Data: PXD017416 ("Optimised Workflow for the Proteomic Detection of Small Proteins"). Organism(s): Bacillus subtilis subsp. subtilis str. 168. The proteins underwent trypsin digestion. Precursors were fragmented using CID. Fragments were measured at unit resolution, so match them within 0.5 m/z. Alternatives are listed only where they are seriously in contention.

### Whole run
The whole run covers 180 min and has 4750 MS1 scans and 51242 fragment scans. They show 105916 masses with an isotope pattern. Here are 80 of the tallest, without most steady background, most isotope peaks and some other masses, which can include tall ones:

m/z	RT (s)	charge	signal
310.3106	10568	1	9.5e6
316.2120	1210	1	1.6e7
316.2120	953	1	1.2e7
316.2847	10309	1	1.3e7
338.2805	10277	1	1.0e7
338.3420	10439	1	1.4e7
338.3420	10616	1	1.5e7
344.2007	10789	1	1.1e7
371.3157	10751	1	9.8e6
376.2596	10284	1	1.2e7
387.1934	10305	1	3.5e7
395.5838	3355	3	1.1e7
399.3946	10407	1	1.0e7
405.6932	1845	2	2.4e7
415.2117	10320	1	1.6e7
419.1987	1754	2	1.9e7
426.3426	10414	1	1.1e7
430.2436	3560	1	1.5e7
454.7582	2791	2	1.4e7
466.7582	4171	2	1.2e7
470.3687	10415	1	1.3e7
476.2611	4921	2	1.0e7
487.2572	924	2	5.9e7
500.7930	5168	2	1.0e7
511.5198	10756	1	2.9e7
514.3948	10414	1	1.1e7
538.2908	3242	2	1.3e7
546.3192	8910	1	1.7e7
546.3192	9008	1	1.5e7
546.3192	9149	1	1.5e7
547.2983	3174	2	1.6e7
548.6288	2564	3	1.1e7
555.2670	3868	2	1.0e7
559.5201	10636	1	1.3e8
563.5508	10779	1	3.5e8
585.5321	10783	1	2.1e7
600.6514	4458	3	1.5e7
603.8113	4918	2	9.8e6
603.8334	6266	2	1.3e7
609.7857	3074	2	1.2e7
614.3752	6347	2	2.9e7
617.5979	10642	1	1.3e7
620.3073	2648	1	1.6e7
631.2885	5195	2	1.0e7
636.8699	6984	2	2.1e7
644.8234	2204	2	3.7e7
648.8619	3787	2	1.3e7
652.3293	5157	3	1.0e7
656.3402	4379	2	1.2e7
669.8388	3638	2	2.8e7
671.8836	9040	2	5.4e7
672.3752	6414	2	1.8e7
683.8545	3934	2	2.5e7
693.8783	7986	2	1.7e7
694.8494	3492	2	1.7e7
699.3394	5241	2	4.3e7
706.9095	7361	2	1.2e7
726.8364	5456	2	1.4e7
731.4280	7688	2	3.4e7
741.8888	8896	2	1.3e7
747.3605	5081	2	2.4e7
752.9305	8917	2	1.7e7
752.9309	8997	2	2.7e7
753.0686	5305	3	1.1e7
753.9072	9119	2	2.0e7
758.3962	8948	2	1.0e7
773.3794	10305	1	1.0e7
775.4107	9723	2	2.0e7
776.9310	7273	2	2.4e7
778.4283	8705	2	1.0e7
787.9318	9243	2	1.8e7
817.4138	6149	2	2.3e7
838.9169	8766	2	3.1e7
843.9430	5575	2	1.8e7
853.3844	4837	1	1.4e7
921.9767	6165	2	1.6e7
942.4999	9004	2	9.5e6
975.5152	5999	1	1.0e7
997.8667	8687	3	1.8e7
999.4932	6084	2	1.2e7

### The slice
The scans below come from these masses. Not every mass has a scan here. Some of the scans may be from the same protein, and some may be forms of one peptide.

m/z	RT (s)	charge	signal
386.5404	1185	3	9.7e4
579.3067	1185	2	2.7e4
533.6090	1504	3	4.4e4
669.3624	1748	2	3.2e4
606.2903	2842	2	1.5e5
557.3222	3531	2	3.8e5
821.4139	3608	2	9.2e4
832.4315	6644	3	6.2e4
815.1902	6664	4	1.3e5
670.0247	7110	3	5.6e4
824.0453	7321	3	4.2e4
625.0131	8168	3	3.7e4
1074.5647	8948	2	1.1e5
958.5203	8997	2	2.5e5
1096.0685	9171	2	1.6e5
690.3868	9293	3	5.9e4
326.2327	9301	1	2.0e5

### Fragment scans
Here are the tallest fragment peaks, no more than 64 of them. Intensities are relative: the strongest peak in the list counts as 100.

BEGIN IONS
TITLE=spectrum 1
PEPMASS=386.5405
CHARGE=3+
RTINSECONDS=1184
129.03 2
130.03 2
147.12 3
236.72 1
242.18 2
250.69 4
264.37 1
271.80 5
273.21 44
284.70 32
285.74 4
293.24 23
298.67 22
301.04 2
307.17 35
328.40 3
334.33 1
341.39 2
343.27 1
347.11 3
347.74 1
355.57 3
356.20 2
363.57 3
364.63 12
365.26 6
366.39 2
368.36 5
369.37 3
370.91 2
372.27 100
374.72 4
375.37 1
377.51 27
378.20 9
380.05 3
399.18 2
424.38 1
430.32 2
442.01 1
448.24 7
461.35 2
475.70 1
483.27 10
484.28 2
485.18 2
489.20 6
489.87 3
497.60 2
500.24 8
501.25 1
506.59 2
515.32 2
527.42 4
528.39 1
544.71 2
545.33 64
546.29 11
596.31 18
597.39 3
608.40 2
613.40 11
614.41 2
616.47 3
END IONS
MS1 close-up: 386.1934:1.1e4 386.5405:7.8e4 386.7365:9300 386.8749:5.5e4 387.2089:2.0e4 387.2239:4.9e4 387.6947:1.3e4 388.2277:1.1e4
ID: [Carbamyl]-HRYLPATEK [very likely]
Annotated peaks: y1 (147.12); b3(2+) (250.69); y5(2+) (273.21); b4(2+) (307.17); y4 (448.24); b3-17 (483.27); b3-17 isotope (484.28); b3 (500.24); b3 isotope (501.25); y5 (545.33); y5 isotope (546.29); b4-17 (596.31); b4-17 isotope (597.39); b4 (613.40); b4 isotope (614.41)

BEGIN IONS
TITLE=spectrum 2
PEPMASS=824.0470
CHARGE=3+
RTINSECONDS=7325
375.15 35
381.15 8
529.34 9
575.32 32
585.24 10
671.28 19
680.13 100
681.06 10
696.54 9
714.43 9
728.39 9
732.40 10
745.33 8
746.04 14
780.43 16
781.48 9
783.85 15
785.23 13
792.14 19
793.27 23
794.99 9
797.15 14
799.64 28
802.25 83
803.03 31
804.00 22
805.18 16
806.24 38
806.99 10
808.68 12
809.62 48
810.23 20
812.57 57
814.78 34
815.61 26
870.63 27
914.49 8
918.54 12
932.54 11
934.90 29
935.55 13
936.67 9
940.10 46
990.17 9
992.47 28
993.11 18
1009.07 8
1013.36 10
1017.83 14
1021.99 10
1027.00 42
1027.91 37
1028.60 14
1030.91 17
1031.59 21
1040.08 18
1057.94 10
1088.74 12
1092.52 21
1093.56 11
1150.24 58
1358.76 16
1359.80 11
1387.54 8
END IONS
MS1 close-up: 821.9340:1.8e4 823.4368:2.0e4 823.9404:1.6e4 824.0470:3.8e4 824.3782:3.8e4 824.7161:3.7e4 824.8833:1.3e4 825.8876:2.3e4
ID: [Carbamyl]-KDEADEAATSAMRDVFDTVPMK [toss-up]; alternatively K[Carbamyl]DEADEAATSAMRDVFDTVPMK [toss-up]
Too few site-determining ions to place the modification firmly.
Annotated peaks for the leading candidate: y3 (375.15); y5 (575.32); b5-17 (585.24); b7-17 (785.23); y14(2+) (799.64); b7 (802.25); y16(2+) (870.63); y17(2+) (934.90); y18(2+) (992.47); y20(2+) (1092.52); y21(2+) (1150.24)

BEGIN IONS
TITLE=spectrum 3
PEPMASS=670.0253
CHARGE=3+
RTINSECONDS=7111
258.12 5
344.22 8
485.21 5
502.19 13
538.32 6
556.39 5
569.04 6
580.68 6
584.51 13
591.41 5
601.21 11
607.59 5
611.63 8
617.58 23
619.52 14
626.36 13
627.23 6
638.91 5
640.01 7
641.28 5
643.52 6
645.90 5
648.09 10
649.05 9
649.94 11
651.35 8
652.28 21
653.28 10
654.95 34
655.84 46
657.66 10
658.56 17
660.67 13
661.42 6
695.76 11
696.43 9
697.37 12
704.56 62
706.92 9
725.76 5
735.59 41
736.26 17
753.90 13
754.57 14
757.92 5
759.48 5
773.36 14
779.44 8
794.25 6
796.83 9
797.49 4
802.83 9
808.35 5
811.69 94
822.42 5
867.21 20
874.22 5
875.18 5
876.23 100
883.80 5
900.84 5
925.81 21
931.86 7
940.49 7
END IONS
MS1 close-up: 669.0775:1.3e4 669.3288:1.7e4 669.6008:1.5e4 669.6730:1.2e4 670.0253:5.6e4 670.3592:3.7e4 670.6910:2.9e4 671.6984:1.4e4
ID: [Carbamyl]-DVEDVVATILNRERHAK [likely]
Annotated peaks: b2 (258.12); b4 (502.19); y9(2+) (569.04); y15(3+) (584.51); b5 (601.21); y16(3+) (617.58); y10(2+) (619.52); y11(2+) (654.95); y12(2+) (704.56); y13(2+) (753.90); y6-17 (779.44); y14(2+) (811.69); y15-18(2+) (867.21); y15(2+) (876.23); y16(2+) (925.81)

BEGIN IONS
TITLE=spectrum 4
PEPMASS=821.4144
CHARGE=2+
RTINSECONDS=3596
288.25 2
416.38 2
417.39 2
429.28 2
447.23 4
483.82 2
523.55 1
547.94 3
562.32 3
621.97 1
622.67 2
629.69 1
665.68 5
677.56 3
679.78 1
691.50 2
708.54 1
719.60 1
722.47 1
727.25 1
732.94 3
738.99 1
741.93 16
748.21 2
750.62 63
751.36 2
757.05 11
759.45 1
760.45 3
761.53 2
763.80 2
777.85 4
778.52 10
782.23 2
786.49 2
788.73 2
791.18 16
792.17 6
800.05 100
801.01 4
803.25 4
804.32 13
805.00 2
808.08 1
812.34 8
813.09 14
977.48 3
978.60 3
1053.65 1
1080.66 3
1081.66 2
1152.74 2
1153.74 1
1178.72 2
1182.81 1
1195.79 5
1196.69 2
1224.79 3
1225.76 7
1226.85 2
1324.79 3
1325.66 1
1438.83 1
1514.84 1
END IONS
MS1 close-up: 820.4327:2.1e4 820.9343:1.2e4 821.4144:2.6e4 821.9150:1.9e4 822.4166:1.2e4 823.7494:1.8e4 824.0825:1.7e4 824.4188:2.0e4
ID: [Carbamyl]-VPGRLVGQTEDENGK [very likely]
Annotated peaks: y4 (447.23); y5 (562.32); b6 (665.68); y14(2+) (750.62); precursor-18(2+) (812.34); y9 (977.48); b10 (1080.66); b10 isotope (1081.66); b11 (1195.79); b11 isotope (1196.69); b12 (1324.79); b12 isotope (1325.66)

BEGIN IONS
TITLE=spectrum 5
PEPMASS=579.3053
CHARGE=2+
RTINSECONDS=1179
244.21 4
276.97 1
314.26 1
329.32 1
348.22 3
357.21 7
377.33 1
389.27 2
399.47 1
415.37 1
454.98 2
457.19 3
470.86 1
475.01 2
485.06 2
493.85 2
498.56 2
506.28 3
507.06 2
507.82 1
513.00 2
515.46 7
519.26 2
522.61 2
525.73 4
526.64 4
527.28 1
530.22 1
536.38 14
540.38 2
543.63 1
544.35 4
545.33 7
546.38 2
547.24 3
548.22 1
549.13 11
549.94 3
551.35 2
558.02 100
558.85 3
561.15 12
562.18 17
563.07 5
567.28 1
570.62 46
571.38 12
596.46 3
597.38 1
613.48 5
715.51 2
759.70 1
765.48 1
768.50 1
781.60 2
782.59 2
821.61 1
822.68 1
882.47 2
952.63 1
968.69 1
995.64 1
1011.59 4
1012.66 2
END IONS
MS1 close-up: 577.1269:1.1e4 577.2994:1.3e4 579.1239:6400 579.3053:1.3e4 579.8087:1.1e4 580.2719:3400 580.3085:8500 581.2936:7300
ID: [Carbamyl]-HRYLPATEK [long shot]
Annotated peaks: y5 (545.33); y5 isotope (546.38); precursor-18(2+) (570.62); b4-17 (596.46); b4-17 isotope (597.38); b4 (613.48); b8 (1011.59); b8 isotope (1012.66)

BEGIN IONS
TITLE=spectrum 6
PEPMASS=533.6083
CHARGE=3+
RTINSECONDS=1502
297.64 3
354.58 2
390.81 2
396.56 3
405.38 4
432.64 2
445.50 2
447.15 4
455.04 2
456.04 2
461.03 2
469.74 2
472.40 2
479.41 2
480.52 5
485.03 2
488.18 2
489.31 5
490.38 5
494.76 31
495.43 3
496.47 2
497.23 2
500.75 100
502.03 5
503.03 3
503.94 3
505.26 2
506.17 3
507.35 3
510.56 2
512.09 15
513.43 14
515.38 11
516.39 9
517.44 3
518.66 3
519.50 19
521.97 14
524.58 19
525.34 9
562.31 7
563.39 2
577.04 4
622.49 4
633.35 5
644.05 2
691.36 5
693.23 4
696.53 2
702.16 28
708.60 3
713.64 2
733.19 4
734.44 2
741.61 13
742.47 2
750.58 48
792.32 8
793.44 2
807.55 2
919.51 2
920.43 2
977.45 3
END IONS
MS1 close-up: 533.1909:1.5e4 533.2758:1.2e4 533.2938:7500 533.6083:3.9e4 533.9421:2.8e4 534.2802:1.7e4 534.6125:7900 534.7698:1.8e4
Relative to scan 4, the neutral mass is about 43.01 Da lighter. Recurring here: scan 4's y4, y5, y9 and y14(2+). Moved by the same mass: scan 4's b6 to 622.49.
ID: VPGRLVGQTEDENGK [near certain]
Annotated peaks: y4 (447.15); b9(2+) (455.04); y9(2+) (489.31); y14-18(3+) (494.76); y14(3+) (500.75); b10(2+) (519.50); y5 (562.31); y5 isotope (563.39); b11(2+) (577.04); b6 (622.49); y6 (691.36); y13(2+) (702.16); y14-18(2+) (741.61); y14(2+) (750.58); y7 (792.32); y7 isotope (793.44); b8 (807.55); y9 (977.45)

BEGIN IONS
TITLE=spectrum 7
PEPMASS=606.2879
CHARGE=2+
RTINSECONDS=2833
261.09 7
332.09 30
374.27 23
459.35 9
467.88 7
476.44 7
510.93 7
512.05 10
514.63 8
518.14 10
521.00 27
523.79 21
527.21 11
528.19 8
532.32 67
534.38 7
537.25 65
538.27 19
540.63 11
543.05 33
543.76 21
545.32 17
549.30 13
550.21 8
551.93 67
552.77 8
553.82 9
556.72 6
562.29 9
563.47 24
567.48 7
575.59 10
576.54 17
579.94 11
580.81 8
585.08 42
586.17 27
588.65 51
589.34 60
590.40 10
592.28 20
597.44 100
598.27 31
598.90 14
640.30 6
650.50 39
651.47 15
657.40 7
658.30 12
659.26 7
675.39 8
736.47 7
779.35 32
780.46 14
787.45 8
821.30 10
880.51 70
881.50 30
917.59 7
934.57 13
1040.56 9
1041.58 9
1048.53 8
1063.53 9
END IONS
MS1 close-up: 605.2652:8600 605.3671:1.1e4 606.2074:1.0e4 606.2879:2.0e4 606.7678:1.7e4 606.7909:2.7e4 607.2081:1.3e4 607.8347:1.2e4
ID: NGC[Carbamidomethyl]TEIYNLK [near certain]
Annotated peaks: b3 (332.09); y3 (374.27); y8(2+) (521.00); y4 (537.25); y4 isotope (538.27); y9(2+) (549.30); b5 (562.29); precursor-18(2+) (597.44); y5 (650.50); y5 isotope (651.47); b6-18 (657.40); b6-17 (658.30); b6 (675.39); y6 (779.35); y6 isotope (780.46); b7-17 (821.30); y7 (880.51); y7 isotope (881.50); y8 (1040.56); b9-17 (1048.53)

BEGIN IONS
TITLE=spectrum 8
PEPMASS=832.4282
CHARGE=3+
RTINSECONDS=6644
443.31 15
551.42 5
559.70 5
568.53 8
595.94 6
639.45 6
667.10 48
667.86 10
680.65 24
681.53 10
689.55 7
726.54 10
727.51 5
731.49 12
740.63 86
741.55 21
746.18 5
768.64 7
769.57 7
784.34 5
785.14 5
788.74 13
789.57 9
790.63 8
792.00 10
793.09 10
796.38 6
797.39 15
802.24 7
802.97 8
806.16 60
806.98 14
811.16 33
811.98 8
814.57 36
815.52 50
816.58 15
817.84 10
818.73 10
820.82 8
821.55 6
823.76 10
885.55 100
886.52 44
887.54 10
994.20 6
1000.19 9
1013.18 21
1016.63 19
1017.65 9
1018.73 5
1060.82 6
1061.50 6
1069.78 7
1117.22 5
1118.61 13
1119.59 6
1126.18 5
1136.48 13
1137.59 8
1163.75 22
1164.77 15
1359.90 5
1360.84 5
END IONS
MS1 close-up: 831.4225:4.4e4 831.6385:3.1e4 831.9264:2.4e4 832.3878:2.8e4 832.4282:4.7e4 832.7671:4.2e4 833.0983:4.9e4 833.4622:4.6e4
ID: [Carbamyl]-VHTPHGSFETPVFMPVGTLATVK [long shot]
Annotated peaks: y9(2+) (443.31); b12(2+) (667.10); y13(2+) (680.65); y7 (689.55); b13(2+) (740.63); y8 (788.74); b14(2+) (806.16); y9 (885.55); y9 isotope (886.52); y10 (1016.63); y10 isotope (1017.65); b10-18 (1118.61); b10-18 isotope (1119.59); b10 (1136.48); b10 isotope (1137.59); y11 (1163.75); y11 isotope (1164.77); y13 (1359.90); y13 isotope (1360.84)

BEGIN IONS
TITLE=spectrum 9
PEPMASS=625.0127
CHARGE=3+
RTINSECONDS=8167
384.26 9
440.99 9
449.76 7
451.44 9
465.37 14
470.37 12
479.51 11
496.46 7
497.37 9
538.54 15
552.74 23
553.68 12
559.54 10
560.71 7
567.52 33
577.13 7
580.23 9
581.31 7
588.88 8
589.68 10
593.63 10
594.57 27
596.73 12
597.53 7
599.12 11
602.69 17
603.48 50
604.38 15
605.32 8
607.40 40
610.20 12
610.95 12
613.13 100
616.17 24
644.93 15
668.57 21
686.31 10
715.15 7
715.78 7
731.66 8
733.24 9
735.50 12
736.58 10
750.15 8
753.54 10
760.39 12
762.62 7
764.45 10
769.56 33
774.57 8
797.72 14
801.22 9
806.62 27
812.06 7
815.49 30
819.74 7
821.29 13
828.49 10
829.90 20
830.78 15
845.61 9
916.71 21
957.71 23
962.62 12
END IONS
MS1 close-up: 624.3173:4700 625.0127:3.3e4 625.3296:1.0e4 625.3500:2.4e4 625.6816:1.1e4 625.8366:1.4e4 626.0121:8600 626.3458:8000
ID: DVMNRVLEFTTPLLPK [near certain]
Annotated peaks: y4 or b8-18(2+) (470.37); b8(2+) (479.51); y5 (567.52); y10(2+) (580.23); b10(2+) (603.48); y6 (668.57); b13-18(2+) (750.15); y7 (769.56); b14(2+) (815.49); b7 (828.49); y8 (916.71)

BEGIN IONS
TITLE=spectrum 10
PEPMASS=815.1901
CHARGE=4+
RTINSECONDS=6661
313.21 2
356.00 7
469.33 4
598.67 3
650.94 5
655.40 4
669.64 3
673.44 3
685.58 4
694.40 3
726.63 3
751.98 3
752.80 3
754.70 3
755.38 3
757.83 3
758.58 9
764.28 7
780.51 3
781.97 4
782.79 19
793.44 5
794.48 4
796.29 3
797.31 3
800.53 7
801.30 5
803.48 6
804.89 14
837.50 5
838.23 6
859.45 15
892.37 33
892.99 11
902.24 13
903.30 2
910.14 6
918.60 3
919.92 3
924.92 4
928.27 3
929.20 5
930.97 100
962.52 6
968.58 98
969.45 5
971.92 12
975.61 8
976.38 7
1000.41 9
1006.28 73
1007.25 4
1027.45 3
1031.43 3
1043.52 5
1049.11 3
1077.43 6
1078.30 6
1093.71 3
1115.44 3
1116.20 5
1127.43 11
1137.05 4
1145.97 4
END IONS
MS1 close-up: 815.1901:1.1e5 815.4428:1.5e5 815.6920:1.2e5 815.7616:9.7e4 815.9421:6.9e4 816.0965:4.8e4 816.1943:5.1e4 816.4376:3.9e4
ID: [Carbamyl]-AQLIDVREPNEFEGGHILGARNIPLSQLK [likely]
Annotated peaks: b4 (469.33); b21(3+) (782.79); y16(2+) (837.50); y23(3+) (859.45); y24(3+) (892.37); y17-18(2+) (892.99); y17(2+) (902.24); b16(2+) (918.60); y25(3+) (930.97); b8 (968.58); b8 isotope (969.45); y27(3+) (1006.28)

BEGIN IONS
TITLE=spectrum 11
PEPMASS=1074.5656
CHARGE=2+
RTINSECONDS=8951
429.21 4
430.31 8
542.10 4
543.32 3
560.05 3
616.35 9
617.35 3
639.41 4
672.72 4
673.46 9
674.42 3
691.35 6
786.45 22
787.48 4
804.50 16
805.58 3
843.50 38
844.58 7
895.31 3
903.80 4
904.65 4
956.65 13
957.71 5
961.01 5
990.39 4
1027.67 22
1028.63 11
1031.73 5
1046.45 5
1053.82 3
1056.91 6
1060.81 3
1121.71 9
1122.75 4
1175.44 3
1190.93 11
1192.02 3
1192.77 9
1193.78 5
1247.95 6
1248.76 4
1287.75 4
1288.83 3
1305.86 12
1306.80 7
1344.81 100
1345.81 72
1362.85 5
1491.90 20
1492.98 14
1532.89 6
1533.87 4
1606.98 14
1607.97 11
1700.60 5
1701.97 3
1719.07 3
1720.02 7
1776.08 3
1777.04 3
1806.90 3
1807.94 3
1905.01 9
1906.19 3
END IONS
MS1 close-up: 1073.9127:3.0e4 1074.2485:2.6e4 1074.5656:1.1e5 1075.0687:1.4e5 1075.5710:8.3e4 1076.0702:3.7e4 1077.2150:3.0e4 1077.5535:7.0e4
ID: DLISLDFPGYAIGGLSVGEPK [near certain]
Annotated peaks: b4 (429.21); y4 (430.31); y6 (616.35); y6 isotope (617.35); b6-18 (639.41); y8 or b7-18 (786.45); b7 (804.50); b7 isotope (805.58); y9 (843.50); y9 isotope (844.58); y10 (956.65); y10 isotope (957.71); y11 (1027.67); y11 isotope (1028.63); b10 (1121.71); b10 isotope (1122.75); y12 (1190.93); y12 isotope (1192.02); b11 (1192.77); b11 isotope (1193.78); y13 (1247.95); y13 isotope (1248.76); b12-18 (1287.75); b12-18 isotope (1288.83); b12 (1305.86); b12 isotope (1306.80); y14 (1344.81); y14 isotope (1345.81); b13 (1362.85); y15 (1491.90); y15 isotope (1492.98); b15 (1532.89); b15 isotope (1533.87); y16 (1606.98); y16 isotope (1607.97); b17 (1719.07); y17 (1720.02); b18 (1776.08); b18 isotope (1777.04); y18 (1806.90); y18 isotope (1807.94); b19 (1905.01); b19 isotope (1906.19)

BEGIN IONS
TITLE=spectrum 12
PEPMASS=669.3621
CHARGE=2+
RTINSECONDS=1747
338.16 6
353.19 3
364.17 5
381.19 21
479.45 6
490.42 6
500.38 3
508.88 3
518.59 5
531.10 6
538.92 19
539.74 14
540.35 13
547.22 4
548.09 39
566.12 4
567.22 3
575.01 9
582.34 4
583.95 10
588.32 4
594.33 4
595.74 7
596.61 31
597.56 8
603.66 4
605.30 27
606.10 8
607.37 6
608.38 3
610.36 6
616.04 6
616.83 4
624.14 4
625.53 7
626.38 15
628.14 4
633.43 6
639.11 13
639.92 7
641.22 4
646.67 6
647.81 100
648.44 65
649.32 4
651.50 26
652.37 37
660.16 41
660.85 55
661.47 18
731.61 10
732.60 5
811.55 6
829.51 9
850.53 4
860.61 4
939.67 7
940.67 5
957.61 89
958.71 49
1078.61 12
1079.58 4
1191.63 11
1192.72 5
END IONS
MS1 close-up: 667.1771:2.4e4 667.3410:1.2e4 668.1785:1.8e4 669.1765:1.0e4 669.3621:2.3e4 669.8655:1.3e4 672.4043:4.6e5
ID: [Carbamyl]-TVHPESREVLK [likely]
Annotated peaks: a3 (353.19); b3 (381.19); y8(2+) (479.45); y9-18(2+) (538.92); y9(2+) (548.09); b10(2+) (596.61); b5 (607.37); b5 isotope (608.38); y5-18 (626.38); precursor-18(2+) (660.85); y6 (731.61); y6 isotope (732.60); b7 (850.53); y7 (860.61); y8-18 (939.67); y8-18 isotope (940.67); y8 (957.61); y8 isotope (958.71); b9 (1078.61); b9 isotope (1079.58); b10 (1191.63); b10 isotope (1192.72)

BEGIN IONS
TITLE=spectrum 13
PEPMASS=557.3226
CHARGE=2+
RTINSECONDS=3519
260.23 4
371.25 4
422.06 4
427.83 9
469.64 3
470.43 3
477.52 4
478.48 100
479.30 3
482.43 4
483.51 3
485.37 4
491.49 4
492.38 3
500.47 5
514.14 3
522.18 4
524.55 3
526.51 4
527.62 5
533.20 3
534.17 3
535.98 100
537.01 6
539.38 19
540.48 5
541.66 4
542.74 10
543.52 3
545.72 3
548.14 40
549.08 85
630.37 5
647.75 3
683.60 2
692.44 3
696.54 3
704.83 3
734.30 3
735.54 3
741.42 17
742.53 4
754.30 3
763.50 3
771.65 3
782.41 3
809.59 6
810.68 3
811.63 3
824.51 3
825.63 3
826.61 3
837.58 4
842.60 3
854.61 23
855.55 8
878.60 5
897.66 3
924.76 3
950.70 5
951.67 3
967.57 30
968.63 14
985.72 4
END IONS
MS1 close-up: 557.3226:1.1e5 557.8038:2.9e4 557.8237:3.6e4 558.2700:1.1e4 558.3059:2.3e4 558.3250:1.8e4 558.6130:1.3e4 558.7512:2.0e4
ID: [Carbamyl]-DIARQNLLK [very likely]
Annotated peaks: y2 (260.23); b7(2+) (427.83); y8(2+) (478.48); precursor-18(2+) (548.14); b6 (741.42); b6 isotope (742.53); y6 (771.65); y7 (842.60); b7 (854.61); b7 isotope (855.55); b8 (967.57); b8 isotope (968.63)

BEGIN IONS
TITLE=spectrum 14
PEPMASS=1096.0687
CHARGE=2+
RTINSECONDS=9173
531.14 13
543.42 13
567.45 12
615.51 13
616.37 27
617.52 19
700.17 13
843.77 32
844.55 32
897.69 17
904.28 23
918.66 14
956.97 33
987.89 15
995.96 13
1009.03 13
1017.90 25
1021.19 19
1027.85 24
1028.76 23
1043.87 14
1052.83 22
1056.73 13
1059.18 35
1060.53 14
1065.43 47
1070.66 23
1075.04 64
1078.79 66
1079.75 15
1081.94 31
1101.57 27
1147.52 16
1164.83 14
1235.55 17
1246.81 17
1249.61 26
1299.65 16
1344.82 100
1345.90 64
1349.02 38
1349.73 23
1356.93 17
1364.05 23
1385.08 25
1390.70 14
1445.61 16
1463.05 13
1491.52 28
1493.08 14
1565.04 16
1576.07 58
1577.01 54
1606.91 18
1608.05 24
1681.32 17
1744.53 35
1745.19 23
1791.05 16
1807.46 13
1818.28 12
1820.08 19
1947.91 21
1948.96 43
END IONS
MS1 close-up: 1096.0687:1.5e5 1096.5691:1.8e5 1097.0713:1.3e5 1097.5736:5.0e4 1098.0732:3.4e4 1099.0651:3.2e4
Relative to scan 11, this peptide measures about 43.01 Da heavier. Recurring here: scan 11's y9, y10, y11, y14 and y16. Shifted by that mass: that scan's b10 to 1164.83, b12 to 1349.02, b15 to 1576.07.
ID: [Carbamyl]-DLISLDFPGYAIGGLSVGEPK [very likely]
Annotated peaks: b5-18 (567.45); y9 (843.77); y18(2+) (904.28); y10 (956.97); y11 (1027.85); b10 (1164.83); y14 (1344.82); y14 isotope (1345.90); b12 (1349.02); b14 (1463.05); b15 (1576.07); b15 isotope (1577.01); y16 (1606.91)

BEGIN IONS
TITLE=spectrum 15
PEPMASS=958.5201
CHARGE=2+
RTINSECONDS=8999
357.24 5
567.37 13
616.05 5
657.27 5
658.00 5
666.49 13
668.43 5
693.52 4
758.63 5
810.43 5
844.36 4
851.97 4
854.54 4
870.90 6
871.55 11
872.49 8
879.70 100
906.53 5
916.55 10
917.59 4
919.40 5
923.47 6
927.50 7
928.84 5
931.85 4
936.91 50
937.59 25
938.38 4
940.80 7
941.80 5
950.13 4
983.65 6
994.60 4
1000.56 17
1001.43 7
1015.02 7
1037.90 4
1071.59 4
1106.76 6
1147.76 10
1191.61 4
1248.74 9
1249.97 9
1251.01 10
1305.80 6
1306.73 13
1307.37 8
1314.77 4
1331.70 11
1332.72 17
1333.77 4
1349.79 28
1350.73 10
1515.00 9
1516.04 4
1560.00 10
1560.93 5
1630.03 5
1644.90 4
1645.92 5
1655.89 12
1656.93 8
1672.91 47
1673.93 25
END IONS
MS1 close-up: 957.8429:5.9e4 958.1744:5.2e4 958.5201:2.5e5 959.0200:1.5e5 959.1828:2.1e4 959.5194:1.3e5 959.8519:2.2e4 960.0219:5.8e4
Compared with scan 9, this peptide measures about 43.01 Da heavier. Recurring here: that scan's y5, y6 and y8. Moved by the same mass: that scan's b7 to 871.55.
ID: [Carbamyl]-DVMNRVLEFTTPLLPK [likely]
Annotated peaks: y3 (357.24); y5 (567.37); y6 (668.43); b6 (758.63); b7-17 (854.54); b7 (871.55); b7 isotope (872.49); y15(2+) (879.70); y8 (916.55); y8 isotope (917.59); b8-17 (983.65); b8 (1000.56); b8 isotope (1001.43); b9 (1147.76); b10 (1248.74); b11-18 (1331.70); b11-17 (1332.72); b11-17 isotope (1333.77); b11 (1349.79); b11 isotope (1350.73); b13 (1560.00); b13 isotope (1560.93); a14 (1644.90); b14-17 (1655.89); b14-17 isotope (1656.93); b14 (1672.91); b14 isotope (1673.93)

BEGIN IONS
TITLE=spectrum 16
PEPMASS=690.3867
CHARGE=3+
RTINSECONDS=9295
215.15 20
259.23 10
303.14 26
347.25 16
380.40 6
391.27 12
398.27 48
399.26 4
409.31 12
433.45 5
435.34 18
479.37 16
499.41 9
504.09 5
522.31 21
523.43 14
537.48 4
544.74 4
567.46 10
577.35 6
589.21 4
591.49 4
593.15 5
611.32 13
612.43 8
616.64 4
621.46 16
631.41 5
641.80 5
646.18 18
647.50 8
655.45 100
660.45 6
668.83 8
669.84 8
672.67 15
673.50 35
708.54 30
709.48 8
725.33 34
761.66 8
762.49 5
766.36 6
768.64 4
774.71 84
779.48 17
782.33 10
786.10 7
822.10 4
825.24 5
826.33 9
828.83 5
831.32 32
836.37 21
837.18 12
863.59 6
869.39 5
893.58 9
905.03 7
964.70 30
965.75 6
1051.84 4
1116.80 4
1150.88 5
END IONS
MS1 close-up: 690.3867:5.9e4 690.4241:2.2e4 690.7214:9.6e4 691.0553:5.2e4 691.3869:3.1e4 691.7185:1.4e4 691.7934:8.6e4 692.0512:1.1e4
ID: [Carbamyl]-SMFIVSANPLALGLLTPPGK [very likely]
Annotated peaks: y4-18 (380.40); b3-18 (391.27); y4 (398.27); y4 isotope (399.26); b3 (409.31); y5 (499.41); b4 (522.31); y12(2+) (589.21); b5 (621.46); y13(2+) (646.18); y14-18(2+) or b13(2+) (672.67); b6 or y7-17 (708.54); y15(2+) or y7 (725.33); y16(2+) (774.71); b7 (779.48); y8 (782.33); b15(2+) (786.10); y17-18(2+) (822.10); y17(2+) (831.32); b16(2+) (836.37); b8 (893.58)

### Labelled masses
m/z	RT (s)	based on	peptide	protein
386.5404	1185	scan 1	[Carbamyl]-HRYLPATEK	gcvPA
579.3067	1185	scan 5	[Carbamyl]-HRYLPATEK (only a guess)	gcvPA, if the peptide is right
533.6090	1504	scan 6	VPGRLVGQTEDENGK	gcvPA
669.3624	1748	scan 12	[Carbamyl]-TVHPESREVLK (uncertain)	gcvPA, if the peptide is right
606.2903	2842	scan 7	NGC[Carbamidomethyl]TEIYNLK	yqhL
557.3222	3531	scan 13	[Carbamyl]-DIARQNLLK	gcvPA
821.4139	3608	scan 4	[Carbamyl]-VPGRLVGQTEDENGK	gcvPA
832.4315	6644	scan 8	[Carbamyl]-VHTPHGSFETPVFMPVGTLATVK (only a guess)	tgt, if the peptide is right
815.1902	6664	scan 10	[Carbamyl]-AQLIDVREPNEFEGGHILGARNIPLSQLK (uncertain)	yqhL, if the peptide is right
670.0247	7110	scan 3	[Carbamyl]-DVEDVVATILNRERHAK (uncertain)	glpX, if the peptide is right
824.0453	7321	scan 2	[Carbamyl]-KDEADEAATSAMRDVFDTVPMK (site uncertain)	glpX
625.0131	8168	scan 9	DVMNRVLEFTTPLLPK	tgt
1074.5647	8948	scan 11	DLISLDFPGYAIGGLSVGEPK	tgt
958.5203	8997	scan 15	[Carbamyl]-DVMNRVLEFTTPLLPK (uncertain)	tgt, if the peptide is right
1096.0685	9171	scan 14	[Carbamyl]-DLISLDFPGYAIGGLSVGEPK	tgt
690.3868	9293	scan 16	[Carbamyl]-SMFIVSANPLALGLLTPPGK	gcvPA
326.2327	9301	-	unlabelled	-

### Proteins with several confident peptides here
- Scans 1, 4, 6, 13 and 16: 4 peptides of Probable glycine dehydrogenase (decarboxylating) subunit 1 (gcvPA, P54376). These scans cover residues 3-11, 235-254, 291-305 and 353-361 of its 448 residues. Scans 5 and 12 may belong here too.
- Scans 9, 11 and 14: 2 peptides of Queuine tRNA-ribosyltransferase (tgt, O32053). These scans cover residues 207-243 of its 381 residues. Scans 8 and 15 may belong here too.